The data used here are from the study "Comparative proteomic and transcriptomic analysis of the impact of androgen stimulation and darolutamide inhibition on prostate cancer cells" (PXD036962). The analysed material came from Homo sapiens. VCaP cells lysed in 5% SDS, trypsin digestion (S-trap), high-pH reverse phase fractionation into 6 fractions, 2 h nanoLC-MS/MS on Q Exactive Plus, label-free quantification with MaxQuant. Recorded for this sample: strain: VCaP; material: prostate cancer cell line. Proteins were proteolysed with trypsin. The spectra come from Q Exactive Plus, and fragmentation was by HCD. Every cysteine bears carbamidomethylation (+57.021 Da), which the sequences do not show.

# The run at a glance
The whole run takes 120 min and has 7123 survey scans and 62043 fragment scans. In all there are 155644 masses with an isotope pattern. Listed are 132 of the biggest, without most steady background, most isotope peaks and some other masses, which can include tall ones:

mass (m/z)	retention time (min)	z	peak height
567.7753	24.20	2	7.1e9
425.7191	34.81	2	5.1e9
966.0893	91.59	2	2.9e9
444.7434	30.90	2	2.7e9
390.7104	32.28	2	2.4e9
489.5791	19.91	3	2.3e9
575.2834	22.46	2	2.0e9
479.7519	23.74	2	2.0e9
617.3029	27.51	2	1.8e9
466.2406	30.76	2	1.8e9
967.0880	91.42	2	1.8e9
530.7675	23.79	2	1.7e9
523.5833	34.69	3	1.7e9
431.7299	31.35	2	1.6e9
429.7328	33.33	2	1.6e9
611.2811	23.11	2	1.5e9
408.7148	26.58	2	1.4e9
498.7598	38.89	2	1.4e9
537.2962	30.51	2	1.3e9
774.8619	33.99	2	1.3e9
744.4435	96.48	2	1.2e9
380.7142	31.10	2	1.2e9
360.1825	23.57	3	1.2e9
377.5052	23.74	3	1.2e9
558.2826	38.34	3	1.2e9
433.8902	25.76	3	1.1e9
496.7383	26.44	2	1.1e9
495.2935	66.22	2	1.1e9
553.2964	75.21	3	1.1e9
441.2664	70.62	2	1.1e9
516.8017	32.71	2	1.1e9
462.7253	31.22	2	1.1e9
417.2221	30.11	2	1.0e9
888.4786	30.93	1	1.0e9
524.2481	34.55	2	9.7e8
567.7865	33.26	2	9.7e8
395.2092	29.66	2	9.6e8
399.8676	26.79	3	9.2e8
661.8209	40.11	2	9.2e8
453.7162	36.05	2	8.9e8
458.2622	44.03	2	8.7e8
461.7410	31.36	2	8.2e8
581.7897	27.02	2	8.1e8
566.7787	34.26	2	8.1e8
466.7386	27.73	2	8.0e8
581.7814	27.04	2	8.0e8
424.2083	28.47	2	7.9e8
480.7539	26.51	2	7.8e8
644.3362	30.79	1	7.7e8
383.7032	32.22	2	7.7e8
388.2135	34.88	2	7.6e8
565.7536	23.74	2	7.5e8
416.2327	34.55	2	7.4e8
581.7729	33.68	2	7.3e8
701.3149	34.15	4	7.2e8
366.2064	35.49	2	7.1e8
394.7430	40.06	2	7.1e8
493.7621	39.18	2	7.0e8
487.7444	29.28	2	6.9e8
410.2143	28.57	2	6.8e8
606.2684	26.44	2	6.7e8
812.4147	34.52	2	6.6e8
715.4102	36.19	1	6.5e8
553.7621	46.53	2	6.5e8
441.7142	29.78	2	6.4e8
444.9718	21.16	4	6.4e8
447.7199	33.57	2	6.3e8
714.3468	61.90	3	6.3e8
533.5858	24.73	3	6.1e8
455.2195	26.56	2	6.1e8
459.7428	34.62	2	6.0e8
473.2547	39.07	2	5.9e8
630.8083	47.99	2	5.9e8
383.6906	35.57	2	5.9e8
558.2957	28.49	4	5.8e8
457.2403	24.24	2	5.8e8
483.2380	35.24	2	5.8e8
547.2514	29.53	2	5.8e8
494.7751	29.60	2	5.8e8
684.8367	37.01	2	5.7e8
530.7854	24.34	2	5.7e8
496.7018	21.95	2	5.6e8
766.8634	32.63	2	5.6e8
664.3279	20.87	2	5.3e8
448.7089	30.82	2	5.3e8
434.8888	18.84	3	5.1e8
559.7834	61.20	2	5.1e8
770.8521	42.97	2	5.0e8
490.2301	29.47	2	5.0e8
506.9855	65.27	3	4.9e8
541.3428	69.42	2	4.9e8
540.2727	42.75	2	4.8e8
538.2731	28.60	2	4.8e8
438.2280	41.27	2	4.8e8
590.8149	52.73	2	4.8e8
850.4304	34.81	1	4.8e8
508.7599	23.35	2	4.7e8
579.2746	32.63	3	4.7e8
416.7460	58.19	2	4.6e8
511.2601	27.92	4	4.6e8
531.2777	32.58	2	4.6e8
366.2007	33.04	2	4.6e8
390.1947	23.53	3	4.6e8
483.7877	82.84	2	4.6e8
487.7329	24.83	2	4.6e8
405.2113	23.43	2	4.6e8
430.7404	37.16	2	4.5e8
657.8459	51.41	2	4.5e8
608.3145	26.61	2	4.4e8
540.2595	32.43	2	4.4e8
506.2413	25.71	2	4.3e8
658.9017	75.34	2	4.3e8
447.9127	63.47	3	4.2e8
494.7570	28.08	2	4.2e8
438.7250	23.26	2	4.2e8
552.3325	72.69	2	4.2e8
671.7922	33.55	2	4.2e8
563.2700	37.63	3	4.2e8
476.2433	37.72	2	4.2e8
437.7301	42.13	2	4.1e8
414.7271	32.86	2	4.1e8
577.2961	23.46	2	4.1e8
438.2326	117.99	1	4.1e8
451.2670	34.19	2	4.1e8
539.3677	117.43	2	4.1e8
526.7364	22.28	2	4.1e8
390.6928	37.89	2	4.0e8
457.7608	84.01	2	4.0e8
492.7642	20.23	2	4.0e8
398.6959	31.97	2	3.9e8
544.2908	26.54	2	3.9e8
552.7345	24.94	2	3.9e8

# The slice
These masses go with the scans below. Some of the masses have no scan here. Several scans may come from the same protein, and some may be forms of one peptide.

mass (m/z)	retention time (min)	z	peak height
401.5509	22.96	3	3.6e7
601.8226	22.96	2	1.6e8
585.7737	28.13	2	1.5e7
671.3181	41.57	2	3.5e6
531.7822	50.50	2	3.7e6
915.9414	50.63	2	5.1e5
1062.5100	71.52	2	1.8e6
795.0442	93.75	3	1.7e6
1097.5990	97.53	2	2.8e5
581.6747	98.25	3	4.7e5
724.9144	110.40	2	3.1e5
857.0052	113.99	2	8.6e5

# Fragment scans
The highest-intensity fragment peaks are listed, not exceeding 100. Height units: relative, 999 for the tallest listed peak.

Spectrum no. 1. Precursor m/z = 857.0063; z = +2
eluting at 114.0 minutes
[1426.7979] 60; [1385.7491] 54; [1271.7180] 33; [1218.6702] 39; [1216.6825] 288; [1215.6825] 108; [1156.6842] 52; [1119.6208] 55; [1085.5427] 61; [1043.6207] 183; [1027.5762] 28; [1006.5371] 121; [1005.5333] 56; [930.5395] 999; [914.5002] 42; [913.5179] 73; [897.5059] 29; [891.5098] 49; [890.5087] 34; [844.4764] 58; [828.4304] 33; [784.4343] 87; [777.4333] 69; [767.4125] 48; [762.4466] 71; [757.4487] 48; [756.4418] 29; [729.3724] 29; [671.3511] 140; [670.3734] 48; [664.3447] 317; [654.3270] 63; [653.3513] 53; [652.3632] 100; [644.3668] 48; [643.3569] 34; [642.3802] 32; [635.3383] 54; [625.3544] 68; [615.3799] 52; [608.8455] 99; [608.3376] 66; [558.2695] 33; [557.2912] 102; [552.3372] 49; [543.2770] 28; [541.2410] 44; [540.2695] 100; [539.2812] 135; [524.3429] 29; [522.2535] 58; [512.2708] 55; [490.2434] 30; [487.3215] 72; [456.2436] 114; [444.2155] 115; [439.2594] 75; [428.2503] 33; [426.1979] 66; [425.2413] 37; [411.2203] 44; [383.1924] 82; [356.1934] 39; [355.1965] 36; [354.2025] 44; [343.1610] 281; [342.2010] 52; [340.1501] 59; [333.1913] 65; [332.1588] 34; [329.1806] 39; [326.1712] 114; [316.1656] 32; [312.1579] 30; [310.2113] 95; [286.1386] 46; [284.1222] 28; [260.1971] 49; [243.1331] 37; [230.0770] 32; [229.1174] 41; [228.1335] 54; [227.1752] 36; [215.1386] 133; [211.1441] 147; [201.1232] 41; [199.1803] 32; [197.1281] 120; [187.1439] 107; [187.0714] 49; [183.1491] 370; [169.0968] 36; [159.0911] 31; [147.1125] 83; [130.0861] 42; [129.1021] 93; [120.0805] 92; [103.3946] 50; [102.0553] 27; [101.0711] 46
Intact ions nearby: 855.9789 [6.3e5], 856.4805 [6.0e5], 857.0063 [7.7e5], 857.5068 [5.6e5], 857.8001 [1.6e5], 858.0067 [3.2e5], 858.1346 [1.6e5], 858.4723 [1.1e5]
Candidates:
#1 ITLNDLIPAFQNLLK - very high
From: Serine/threonine-protein phosphatase 2A 65 kDa regulatory subunit A beta isoform (PPP2R1B, P30154)
Assigned peaks: 147.1125: y1, 260.1971: y2, 487.3215: y4, 615.3799: y5, 762.4466: y6, 930.5395: y8, 1043.6207: y9, 1271.7180: y11, 215.1386: b2, 557.2912: b5, 670.3734: b6, 129.1021: y1-18, 130.0861: y1-17, 913.5179: y8-17, 197.1281: b2-18, 310.2113: b3-18, 425.2413: b4-17, 539.2812: b5-18, 540.2695: b5-17, 652.3632: b6-18, 653.3513: b6-17, 187.1439: a2, 642.3802: a6, 316.1656: internal-PAF, 329.1806: internal-TLN, 342.2010: internal-DLI, 343.1610: internal-LND, 356.1934: internal-QNL, 456.2436: internal-LNDL, 671.3511: internal-PAFQNL, 101.0711: imm. Q, 120.0805: imm. F

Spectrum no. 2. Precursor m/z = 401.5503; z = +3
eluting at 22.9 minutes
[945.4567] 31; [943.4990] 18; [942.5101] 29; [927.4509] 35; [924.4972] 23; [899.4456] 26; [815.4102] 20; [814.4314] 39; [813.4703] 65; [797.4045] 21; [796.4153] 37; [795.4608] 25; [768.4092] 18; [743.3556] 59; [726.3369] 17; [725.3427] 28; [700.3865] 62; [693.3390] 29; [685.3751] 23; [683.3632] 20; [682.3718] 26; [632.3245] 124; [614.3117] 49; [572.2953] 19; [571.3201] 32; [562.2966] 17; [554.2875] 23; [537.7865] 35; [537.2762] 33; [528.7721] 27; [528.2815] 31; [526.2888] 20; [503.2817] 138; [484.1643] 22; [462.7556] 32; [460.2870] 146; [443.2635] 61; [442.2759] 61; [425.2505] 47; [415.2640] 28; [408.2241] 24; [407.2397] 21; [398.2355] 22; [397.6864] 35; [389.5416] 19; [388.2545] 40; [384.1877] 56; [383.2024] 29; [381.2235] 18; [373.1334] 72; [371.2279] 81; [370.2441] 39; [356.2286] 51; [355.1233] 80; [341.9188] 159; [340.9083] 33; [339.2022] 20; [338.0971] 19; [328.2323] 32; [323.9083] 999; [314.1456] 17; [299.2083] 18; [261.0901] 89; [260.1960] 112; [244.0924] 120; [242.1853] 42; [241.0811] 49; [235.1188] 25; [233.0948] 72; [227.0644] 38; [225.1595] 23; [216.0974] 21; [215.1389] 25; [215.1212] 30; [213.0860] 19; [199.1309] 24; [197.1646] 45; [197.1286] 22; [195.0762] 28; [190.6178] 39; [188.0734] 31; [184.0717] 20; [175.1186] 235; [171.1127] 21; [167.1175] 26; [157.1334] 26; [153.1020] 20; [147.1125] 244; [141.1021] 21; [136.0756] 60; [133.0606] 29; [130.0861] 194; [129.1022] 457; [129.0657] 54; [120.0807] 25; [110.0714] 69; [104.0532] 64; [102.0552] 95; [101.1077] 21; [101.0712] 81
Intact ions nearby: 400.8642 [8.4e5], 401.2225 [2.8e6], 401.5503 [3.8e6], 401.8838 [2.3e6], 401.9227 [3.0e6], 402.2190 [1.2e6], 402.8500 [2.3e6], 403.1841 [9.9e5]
Candidates:
#1 KLGGSQEDQIK - very high
From: Transaldolase (TALDO1, P37837)
Assigned peaks: 147.1125: y1, 260.1960: y2, 388.2545: y3, 503.2817: y4, 632.3245: y5, 242.1853: b2, 299.2083: b3, 356.2286: b4, 443.2635: b5, 571.3201: b6, 528.7721: b10^2, 129.1022: y1-18, 130.0861: y1-17, 370.2441: y3-18, 371.2279: y3-17, 614.3117: y5-18, 743.3556: y6-17, 225.1595: b2-17, 141.1021: b3-18^2, 339.2022: b4-17, 425.2505: b5-18, 554.2875: b6-17, 101.1077: a1, 328.2323: a4, 415.2640: a5, 355.1233: internal-QED-18, 373.1334: internal-QED, 101.0712: imm. Q, 102.0552: imm. E

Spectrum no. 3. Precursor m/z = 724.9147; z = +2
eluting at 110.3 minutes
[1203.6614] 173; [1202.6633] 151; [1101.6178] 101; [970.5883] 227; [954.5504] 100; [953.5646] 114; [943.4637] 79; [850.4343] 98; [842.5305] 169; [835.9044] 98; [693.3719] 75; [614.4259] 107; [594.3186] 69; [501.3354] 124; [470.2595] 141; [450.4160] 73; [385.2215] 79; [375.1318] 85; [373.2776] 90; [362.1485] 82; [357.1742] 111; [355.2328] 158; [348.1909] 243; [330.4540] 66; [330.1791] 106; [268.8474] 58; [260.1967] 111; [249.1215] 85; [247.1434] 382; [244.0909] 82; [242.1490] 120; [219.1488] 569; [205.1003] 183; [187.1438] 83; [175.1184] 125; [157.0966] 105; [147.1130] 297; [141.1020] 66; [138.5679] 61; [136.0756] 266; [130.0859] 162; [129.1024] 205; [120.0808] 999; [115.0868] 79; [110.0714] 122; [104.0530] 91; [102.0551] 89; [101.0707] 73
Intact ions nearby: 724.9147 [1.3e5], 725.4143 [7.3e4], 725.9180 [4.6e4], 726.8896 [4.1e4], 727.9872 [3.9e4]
Candidates:
#1 VFTMQDLLQLIK - very high
From: Centriole and centriolar satellite protein OFD1 (OFD1, O75665)
Assigned peaks: 147.1130: y1, 260.1967: y2, 373.2776: y3, 501.3354: y4, 614.4259: y5, 842.5305: y7, 970.5883: y8, 1101.6178: y9, 1202.6633: y10, 247.1434: b2, 348.1909: b3, 129.1024: y1-18, 130.0859: y1-17, 953.5646: y8-17, 330.1791: b3-18, 219.1488: a2, 242.1490: internal-LQ, 244.0909: internal-QD, 249.1215: internal-FT, 355.2328: internal-LLQ, 357.1742: internal-QDL, 375.1318: internal-MQD, 470.2595: internal-QDLL, 101.0707: imm. Q, 104.0530: imm. M, 120.0808: imm. F, 1203.6614: y10 isotope

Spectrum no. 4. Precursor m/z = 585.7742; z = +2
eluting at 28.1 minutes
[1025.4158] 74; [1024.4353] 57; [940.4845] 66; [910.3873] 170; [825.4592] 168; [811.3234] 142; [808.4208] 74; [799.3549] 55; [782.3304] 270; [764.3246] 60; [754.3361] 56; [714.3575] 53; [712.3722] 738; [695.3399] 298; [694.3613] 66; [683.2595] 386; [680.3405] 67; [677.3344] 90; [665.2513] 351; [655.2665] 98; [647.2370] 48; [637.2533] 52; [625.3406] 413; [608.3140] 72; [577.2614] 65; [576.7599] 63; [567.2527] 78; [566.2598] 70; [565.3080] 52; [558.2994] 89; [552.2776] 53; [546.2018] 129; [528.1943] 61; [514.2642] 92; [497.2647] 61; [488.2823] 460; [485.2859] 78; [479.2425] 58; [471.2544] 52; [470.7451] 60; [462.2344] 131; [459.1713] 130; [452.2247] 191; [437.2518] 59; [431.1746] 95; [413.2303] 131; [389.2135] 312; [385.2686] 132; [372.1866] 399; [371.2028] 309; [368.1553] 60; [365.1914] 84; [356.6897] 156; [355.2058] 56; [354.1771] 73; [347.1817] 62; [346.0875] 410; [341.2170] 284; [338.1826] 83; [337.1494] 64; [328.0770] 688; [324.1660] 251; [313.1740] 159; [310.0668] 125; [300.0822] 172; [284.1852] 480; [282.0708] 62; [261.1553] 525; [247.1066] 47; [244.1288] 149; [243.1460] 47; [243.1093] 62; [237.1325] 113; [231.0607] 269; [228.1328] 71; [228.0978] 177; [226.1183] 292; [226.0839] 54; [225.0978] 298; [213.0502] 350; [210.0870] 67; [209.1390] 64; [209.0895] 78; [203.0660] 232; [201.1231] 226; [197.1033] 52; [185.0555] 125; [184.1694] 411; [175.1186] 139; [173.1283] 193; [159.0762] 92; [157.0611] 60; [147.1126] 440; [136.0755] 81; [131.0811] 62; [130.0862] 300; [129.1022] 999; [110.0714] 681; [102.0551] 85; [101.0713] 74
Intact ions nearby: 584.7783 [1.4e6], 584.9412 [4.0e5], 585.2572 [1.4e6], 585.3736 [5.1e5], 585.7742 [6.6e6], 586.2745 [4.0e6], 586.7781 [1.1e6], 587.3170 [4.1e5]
Candidates:
#1 (fo)-DSDLSHVQNK - high
From: Heterogeneous nuclear ribonucleoprotein Q (SYNCRIP, O60506)
Assigned peaks: 147.1126: y1, 261.1553: y2, 389.2135: y3, 488.2823: y4, 625.3406: y5, 313.1740: y5^2, 712.3722: y6, 356.6897: y6^2, 825.4592: y7, 413.2303: y7^2, 940.4845: y8, 470.7451: y8^2, 514.2642: y9^2, 231.0607: b2, 346.0875: b3, 459.1713: b4, 546.2018: b5, 683.2595: b6, 782.3304: b7, 910.3873: b8, 1024.4353: b9, 129.1022: y1-18, 130.0862: y1-17, 243.1460: y2-18, 244.1288: y2-17, 371.2028: y3-18, 372.1866: y3-17, 471.2544: y4-17, 608.3140: y5-17, 694.3613: y6-18, 695.3399: y6-17, 462.2344: y8-17^2, 213.0502: b2-18, 328.0770: b3-18, 528.1943: b5-18, 665.2513: b6-18, 764.3246: b7-18, 203.0660: a2, 431.1746: a4, 655.2665: a6, 754.3361: a7, 577.2614: parent-17^2, 173.1283: internal-LS-28, 197.1033: internal-SH-28, 201.1231: internal-LS, 209.1390: internal-HV-28, 225.0978: internal-SH, 228.1328: internal-VQ, 237.1325: internal-HV, 243.1093: internal-QN, 324.1660: internal-SHV, 338.1826: internal-LSH, 365.1914: internal-HVQ, 437.2518: internal-LSHV, 452.2247: internal-SHVQ, 101.0713: imm. Q, 110.0714: imm. H

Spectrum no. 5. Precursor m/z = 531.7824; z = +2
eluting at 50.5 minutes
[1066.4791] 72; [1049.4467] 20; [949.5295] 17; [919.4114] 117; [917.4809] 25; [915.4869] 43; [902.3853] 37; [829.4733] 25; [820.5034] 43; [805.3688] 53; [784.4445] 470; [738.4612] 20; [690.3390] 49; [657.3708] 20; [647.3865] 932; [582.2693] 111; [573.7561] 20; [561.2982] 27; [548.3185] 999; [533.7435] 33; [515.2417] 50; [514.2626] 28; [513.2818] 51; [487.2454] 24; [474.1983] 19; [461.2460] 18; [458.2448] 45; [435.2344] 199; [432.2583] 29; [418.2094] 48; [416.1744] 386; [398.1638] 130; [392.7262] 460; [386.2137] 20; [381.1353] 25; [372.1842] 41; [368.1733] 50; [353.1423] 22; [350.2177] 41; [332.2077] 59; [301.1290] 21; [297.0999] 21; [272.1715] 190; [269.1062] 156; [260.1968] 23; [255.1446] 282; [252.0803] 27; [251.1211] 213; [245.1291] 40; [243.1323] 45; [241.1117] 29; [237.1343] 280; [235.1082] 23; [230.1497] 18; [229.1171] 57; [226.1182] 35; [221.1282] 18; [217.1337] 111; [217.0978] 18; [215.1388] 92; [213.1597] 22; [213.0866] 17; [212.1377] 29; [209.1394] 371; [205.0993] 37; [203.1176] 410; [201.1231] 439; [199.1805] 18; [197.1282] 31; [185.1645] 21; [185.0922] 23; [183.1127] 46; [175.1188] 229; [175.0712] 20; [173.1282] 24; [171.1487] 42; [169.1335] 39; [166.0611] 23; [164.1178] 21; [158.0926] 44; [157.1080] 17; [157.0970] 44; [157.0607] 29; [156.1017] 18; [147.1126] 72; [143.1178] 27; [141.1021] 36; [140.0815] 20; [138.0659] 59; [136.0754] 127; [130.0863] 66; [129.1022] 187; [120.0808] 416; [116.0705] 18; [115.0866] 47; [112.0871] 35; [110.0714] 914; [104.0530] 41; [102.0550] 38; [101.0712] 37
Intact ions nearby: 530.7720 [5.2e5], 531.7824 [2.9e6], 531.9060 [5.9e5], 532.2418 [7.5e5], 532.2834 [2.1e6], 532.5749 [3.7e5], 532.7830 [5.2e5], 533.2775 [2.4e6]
Candidates:
#1 FMHVLYPR - very high
From: Protein YIPF6 (YIPF6, Q96EC8)
Assigned peaks: 175.1188: y1, 272.1715: y2, 435.2344: y3, 548.3185: y4, 647.3865: y5, 784.4445: y6, 392.7262: y6^2, 915.4869: y7, 458.2448: y7^2, 416.1744: b3, 515.2417: b4, 157.1080: y1-18, 158.0926: y1-17, 255.1446: y2-17, 418.2094: y3-17, 398.1638: b3-18, 251.1211: a2, 487.2454: a4, 185.1645: internal-VL-28, 209.1394: internal-HV-28, 213.1597: internal-VL, 237.1343: internal-HV, 241.1117: internal-MH-28, 269.1062: internal-MH, 350.2177: internal-HVL, 368.1733: internal-MHV, 513.2818: internal-HVLY, 104.0530: imm. M, 110.0714: imm. H, 112.0871: imm. R-17, 120.0808: imm. F, 136.0754: imm. Y

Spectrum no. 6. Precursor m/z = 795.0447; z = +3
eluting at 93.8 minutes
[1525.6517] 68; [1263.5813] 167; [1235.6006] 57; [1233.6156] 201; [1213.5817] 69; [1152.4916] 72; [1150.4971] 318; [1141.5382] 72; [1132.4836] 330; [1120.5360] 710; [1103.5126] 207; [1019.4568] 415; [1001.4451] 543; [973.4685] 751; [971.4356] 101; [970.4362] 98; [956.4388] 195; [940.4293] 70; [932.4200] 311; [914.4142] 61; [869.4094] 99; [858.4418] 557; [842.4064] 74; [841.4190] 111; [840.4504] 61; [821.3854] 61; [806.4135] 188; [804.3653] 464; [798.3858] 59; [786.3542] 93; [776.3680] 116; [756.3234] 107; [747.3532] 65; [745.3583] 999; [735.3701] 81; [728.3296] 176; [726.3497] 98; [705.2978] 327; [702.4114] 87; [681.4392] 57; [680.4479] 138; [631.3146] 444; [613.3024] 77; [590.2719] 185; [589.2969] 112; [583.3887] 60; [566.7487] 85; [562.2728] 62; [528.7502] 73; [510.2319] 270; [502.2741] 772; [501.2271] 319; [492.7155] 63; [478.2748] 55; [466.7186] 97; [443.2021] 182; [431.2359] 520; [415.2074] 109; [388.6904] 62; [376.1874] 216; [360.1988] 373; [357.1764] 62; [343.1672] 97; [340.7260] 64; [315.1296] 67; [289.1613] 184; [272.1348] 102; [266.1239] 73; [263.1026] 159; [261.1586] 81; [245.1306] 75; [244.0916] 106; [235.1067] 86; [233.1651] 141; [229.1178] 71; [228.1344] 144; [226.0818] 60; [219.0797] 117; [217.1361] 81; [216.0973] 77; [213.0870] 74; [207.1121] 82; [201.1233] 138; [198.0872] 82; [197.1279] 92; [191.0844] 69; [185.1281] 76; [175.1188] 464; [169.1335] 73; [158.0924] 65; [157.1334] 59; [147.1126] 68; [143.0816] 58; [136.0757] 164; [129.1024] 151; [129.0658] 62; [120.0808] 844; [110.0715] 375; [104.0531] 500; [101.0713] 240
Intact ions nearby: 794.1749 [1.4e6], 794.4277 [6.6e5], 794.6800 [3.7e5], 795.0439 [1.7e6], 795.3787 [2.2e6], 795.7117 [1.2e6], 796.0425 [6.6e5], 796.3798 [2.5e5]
Candidates:
#1 SFAHFDVQSMLFDLNEAAANR - very high
From: Signal-induced proliferation-associated 1-like protein 3 (SIPA1L3, O60292)
Assigned peaks: 175.1188: y1, 289.1613: y2, 360.1988: y3, 431.2359: y4, 502.2741: y5, 631.3146: y6, 745.3583: y7, 858.4418: y8, 973.4685: y9, 1120.5360: y10, 1233.6156: y11, 726.3497: y13^2, 235.1067: b2, 443.2021: b4, 590.2719: b5, 705.2978: b6, 804.3653: b7, 932.4200: b8, 466.7186: b8^2, 1019.4568: b9, 510.2319: b9^2, 1150.4971: b10, 1263.5813: b11, 158.0924: y1-17, 272.1348: y2-17, 613.3024: y6-18, 728.3296: y7-17, 841.4190: y8-17, 956.4388: y9-17, 1103.5126: y10-17, 786.3542: b7-18, 914.4142: b8-18, 1001.4451: b9-18, 501.2271: b9-18^2, 1132.4836: b10-18, 566.7487: b10-18^2, 207.1121: a2, 415.2074: a4, 562.2728: a5, 776.3680: a7, 143.0816: internal-AA, 191.0844: internal-SM-28, 198.0872: internal-QS-18, 201.1233: internal-DL-28, 216.0973: internal-QS, 217.1361: internal-ML-28, 219.0797: internal-SM, 226.0818: internal-NE-18, 228.1344: internal-VQ, 229.1178: internal-DL, 233.1651: internal-LF-28, 244.0916: internal-NE, 245.1306: internal-ML, 261.1586: internal-LF, 263.1026: internal-FD, 315.1296: internal-NEA, 357.1764: internal-LNE, 376.1874: internal-LFD, 101.0713: imm. Q, 104.0531: imm. M, 110.0715: imm. H, 120.0808: imm. F

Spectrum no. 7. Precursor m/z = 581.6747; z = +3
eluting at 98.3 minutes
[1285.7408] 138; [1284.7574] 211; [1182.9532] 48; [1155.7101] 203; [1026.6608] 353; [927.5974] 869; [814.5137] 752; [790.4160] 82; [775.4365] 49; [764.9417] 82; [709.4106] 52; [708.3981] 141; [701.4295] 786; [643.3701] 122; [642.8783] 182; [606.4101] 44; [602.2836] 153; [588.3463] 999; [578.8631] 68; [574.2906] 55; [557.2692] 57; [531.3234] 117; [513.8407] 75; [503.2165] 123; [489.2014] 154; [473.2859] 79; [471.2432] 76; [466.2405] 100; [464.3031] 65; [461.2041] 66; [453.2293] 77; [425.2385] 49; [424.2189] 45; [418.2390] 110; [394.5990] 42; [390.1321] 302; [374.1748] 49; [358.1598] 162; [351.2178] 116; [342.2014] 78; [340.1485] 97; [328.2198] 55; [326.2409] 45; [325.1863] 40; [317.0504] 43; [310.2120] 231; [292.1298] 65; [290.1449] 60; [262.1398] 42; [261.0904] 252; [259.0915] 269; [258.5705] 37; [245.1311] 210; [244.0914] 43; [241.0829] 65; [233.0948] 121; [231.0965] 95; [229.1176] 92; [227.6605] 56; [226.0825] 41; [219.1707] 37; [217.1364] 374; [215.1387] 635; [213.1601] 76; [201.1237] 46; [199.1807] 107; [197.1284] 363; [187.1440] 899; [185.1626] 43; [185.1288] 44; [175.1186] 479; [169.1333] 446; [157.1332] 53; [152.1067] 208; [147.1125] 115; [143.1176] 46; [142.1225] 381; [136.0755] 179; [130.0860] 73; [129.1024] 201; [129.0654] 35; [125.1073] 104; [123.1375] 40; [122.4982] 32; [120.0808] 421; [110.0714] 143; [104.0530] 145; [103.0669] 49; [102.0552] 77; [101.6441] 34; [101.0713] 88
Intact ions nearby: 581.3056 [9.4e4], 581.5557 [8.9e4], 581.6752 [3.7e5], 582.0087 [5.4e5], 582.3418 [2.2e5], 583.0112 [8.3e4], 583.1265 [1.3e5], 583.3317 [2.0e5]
Candidates:
#1 LTLMEEVLLLGLKDR - very high
From: Golgi phosphoprotein 3 (GOLPH3, Q9H4A6)
Assigned peaks: 175.1186: y1, 290.1449: y2, 418.2390: y3, 531.3234: y4, 588.3463: y5, 701.4295: y6, 351.2178: y6^2, 814.5137: y7, 927.5974: y8, 464.3031: y8^2, 1026.6608: y9, 513.8407: y9^2, 1155.7101: y10, 1284.7574: y11, 642.8783: y11^2, 708.3981: y12^2, 764.9417: y13^2, 215.1387: b2, 328.2198: b3, 197.1284: b2-18, 310.2120: b3-18, 187.1440: a2, 185.1626: internal-VL-28, 201.1237: internal-EV-28, 213.1601: internal-VL, 217.1364: internal-LM-28, 229.1176: internal-EV, 231.0965: internal-EE-28, 233.0948: internal-ME-28, 241.0829: internal-EE-18, 245.1311: internal-LM, 259.0915: internal-EE, 261.0904: internal-ME, 326.2409: internal-VLL, 340.1485: internal-EEV-18, 342.2014: internal-EVL, 358.1598: internal-EEV, 374.1748: internal-LME, 390.1321: internal-MEE, 471.2432: internal-EEVL, 489.2014: internal-MEEV, 503.2165: internal-LMEE, 102.0552: imm. E, 104.0530: imm. M

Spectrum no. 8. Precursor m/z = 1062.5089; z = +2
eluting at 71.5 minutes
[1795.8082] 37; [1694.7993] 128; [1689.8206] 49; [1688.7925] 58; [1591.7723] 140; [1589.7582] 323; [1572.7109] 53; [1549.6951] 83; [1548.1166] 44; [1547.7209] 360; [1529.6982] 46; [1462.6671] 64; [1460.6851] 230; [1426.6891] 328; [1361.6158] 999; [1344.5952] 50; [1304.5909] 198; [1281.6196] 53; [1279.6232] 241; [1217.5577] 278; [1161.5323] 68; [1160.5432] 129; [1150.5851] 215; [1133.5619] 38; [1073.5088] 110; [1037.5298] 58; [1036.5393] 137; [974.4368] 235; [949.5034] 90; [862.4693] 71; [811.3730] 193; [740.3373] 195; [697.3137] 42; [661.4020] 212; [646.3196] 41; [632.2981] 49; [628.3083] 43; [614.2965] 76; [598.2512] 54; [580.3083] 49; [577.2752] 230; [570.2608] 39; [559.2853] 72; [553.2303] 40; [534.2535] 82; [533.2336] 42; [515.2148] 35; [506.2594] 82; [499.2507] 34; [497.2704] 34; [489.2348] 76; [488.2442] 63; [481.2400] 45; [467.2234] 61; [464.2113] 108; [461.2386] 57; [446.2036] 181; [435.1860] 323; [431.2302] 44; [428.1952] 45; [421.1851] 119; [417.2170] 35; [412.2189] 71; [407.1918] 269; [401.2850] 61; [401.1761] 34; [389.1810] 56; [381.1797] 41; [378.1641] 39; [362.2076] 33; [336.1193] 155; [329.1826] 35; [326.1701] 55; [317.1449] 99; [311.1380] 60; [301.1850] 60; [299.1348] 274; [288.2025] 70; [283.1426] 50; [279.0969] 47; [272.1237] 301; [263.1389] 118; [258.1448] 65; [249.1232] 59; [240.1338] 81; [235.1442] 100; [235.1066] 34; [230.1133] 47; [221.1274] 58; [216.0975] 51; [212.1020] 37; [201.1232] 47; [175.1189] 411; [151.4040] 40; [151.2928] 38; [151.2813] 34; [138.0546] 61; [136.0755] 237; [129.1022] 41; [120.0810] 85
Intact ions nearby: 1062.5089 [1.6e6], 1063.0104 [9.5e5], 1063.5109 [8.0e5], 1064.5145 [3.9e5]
Candidates:
#1 ISGATFSVGSGSVYAYGVMDR - very high
From: Proteasome subunit beta type-5 (PSMB5, P28074)
Assigned peaks: 175.1189: y1, 421.1851: y3, 577.2752: y5, 740.3373: y6, 811.3730: y7, 974.4368: y8, 1073.5088: y9, 1160.5432: y10, 1217.5577: y11, 1304.5909: y12, 1361.6158: y13, 1460.6851: y14, 1694.7993: y16, 1795.8082: y17, 201.1232: b2, 258.1448: b3, 329.1826: b4, 1150.5851: b13, 1547.7209: b16, 1344.5952: y13-17, 240.1338: b3-18, 412.2189: b5-18, 559.2853: b6-18, 646.3196: b7-18, 301.1850: a4, 212.1020: internal-GAT-18, 216.0975: internal-SGA, 221.1274: internal-TF-28, 230.1133: internal-GAT, 235.1066: internal-FS, 235.1442: internal-VY-28, 249.1232: internal-TF, 263.1389: internal-VY, 317.1449: internal-SGAT, 407.1918: internal-ATFS, 120.0810: imm. F, 136.0755: imm. Y

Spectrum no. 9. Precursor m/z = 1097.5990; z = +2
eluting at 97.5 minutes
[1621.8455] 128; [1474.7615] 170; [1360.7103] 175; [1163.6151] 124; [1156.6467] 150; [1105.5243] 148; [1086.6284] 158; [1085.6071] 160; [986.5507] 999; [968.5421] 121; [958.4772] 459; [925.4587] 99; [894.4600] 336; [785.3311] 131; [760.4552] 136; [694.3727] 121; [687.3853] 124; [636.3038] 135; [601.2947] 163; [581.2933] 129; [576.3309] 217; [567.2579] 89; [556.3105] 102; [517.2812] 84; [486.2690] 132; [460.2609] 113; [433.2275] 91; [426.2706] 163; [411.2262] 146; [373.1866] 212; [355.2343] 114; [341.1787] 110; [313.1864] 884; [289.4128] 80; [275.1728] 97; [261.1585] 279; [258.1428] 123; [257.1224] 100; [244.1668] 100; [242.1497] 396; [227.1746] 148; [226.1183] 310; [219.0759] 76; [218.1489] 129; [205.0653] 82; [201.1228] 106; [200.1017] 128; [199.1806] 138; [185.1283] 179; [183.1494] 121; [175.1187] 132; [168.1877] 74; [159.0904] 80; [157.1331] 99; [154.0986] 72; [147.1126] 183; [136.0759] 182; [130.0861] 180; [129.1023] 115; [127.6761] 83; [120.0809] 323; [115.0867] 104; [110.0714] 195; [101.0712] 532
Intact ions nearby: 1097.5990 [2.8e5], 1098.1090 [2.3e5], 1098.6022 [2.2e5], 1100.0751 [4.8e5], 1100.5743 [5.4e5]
Candidates:
#1 LAQIFFNGFAVPEALSTIQK - very high
From: Protein-lysine N-methyltransferase SMYD4 (SMYD4, Q8IYR2)
Assigned peaks: 147.1126: y1, 275.1728: y2, 576.3309: y5, 760.4552: y7, 986.5507: y9, 1085.6071: y10, 1156.6467: y11, 1474.7615: y14, 1621.8455: y15, 185.1283: b2, 313.1864: b3, 426.2706: b4, 129.1023: y1-18, 130.0861: y1-17, 258.1428: y2-17, 968.5421: y9-18, 556.3105: b5-17, 157.1331: a2, 411.2262: internal-PEAL, 101.0712: imm. Q, 120.0809: imm. F

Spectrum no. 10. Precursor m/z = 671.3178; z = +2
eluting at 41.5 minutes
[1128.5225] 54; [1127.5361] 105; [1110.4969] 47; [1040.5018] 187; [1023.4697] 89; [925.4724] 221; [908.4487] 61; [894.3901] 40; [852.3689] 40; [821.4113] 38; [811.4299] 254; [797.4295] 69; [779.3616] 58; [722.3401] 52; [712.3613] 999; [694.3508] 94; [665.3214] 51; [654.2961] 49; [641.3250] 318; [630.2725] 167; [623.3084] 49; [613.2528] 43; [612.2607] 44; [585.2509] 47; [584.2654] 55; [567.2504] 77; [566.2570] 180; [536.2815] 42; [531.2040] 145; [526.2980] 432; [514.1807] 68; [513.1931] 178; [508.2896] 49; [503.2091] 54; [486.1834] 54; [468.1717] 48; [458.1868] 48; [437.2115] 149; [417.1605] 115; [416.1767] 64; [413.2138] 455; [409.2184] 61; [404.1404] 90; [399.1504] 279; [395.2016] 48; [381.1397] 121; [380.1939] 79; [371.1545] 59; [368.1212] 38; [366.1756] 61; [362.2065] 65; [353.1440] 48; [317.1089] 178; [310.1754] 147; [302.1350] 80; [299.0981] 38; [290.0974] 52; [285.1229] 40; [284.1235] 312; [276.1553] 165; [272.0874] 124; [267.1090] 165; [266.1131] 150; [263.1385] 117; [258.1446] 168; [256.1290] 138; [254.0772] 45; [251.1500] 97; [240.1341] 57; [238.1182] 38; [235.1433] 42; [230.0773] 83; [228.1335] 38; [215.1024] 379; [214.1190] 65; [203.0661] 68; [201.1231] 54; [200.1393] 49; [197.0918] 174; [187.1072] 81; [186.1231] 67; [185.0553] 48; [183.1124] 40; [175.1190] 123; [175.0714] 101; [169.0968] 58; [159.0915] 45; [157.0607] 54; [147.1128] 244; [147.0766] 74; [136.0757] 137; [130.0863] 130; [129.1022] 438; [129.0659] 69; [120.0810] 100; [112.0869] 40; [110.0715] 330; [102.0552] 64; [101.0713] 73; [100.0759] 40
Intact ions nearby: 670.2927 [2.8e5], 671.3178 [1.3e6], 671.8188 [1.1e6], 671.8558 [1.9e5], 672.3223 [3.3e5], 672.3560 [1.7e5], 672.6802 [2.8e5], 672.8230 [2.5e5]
Candidates:
#1 (fo)-VSSDNVADLHEK - high
From: Proteasome subunit beta type-5 (PSMB5, P28074)
Assigned peaks: 147.1128: y1, 276.1553: y2, 413.2138: y3, 526.2980: y4, 641.3250: y5, 712.3613: y6, 811.4299: y7, 925.4724: y8, 1040.5018: y9, 1127.5361: y10, 215.1024: b2, 302.1350: b3, 417.1605: b4, 531.2040: b5, 630.2725: b6, 129.1022: y1-18, 130.0863: y1-17, 258.1446: y2-18, 395.2016: y3-18, 508.2896: y4-18, 623.3084: y5-18, 694.3508: y6-18, 908.4487: y8-17, 1023.4697: y9-17, 1110.4969: y10-17, 197.0918: b2-18, 284.1235: b3-18, 399.1504: b4-18, 513.1931: b5-18, 514.1807: b5-17, 612.2607: b6-18, 100.0759: a1, 187.1072: a2, 503.2091: a5, 147.0766: internal-SS-28, 157.0607: internal-SS-18, 175.0714: internal-SS, 185.0553: internal-SD-18, 186.1231: internal-NV-28, 203.0661: internal-SD, 214.1190: internal-NV, 230.0773: internal-DN, 251.1500: internal-LH, 267.1090: internal-HE, 272.0874: internal-SSD-18, 290.0974: internal-SSD, 299.0981: internal-SDN-18, 317.1089: internal-SDN, 366.1756: internal-DLH, 380.1939: internal-LHE, 404.1404: internal-SSDN, 416.1767: internal-SDNV, 437.2115: internal-ADLH, 102.0552: imm. E, 110.0715: imm. H

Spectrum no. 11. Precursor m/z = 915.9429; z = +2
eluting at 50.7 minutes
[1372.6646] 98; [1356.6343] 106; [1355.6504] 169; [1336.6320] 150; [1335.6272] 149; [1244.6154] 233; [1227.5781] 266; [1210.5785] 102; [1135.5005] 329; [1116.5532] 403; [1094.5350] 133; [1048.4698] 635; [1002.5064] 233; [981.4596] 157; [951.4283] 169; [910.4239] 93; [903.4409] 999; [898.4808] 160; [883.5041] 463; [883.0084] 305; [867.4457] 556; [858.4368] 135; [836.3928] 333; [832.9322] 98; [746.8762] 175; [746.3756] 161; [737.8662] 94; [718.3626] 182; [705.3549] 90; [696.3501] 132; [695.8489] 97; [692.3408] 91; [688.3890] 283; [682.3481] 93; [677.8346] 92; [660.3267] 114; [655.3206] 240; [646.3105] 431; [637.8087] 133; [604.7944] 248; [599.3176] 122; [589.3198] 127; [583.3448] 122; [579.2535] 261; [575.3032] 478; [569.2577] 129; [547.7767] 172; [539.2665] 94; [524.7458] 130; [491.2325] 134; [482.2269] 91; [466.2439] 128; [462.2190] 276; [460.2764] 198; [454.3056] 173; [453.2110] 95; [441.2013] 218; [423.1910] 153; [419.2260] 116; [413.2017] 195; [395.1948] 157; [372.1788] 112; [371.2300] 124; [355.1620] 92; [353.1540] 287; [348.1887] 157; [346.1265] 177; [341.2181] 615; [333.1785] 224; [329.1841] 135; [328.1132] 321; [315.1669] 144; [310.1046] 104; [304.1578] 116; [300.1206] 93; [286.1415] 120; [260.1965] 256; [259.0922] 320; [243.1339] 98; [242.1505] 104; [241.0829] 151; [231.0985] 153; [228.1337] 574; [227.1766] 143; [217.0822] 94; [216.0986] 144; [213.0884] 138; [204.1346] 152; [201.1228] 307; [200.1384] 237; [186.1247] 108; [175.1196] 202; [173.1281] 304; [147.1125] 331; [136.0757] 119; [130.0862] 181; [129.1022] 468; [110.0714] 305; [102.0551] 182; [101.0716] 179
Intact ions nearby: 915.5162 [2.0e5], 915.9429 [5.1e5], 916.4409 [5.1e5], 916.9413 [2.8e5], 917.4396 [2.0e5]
Candidates:
#1 EESLQQNVGQEEAEIK - very high
From: Polycomb group protein ASXL1 (ASXL1, Q8IXJ9)
Assigned peaks: 147.1125: y1, 260.1965: y2, 460.2764: y4, 589.3198: y5, 718.3626: y6, 903.4409: y8, 1002.5064: y9, 1116.5532: y10, 1244.6154: y11, 1372.6646: y12, 259.0922: b2, 346.1265: b3, 129.1022: y1-18, 130.0862: y1-17, 371.2300: y3-18, 1227.5781: y11-17, 1355.6504: y12-17, 677.8346: y12-18^2, 241.0829: b2-18, 328.1132: b3-18, 441.2013: b4-18, 569.2577: b5-18, 910.4239: b8-18, 102.0551: a1, 231.0985: a2, 329.1841: internal-SLQ, 101.0716: imm. Q

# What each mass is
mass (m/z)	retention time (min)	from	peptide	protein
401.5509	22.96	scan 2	KLGGSQEDQIK	TALDO1
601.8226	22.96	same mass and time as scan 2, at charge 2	KLGGSQEDQIK	TALDO1
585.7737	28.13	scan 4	(fo)-DSDLSHVQNK	SYNCRIP
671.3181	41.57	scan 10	(fo)-VSSDNVADLHEK	PSMB5
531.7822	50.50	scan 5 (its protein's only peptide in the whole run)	FMHVLYPR	YIPF6 (rests on one peptide)
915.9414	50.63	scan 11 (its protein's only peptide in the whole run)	EESLQQNVGQEEAEIK	ASXL1 (rests on one peptide)
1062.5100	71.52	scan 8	ISGATFSVGSGSVYAYGVMDR	PSMB5
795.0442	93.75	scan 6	SFAHFDVQSMLFDLNEAAANR	SIPA1L3
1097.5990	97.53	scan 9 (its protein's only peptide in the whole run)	LAQIFFNGFAVPEALSTIQK	SMYD4 (rests on one peptide)
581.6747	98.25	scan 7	LTLMEEVLLLGLKDR	GOLPH3
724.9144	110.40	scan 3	VFTMQDLLQLIK	OFD1
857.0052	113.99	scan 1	ITLNDLIPAFQNLLK	PPP2R1B

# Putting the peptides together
- Scans 8 and 10: 2 peptides of Proteasome subunit beta type-5 (PSMB5, P28074). These scans cover residues 180-200 and 246-257 of its 263 residues.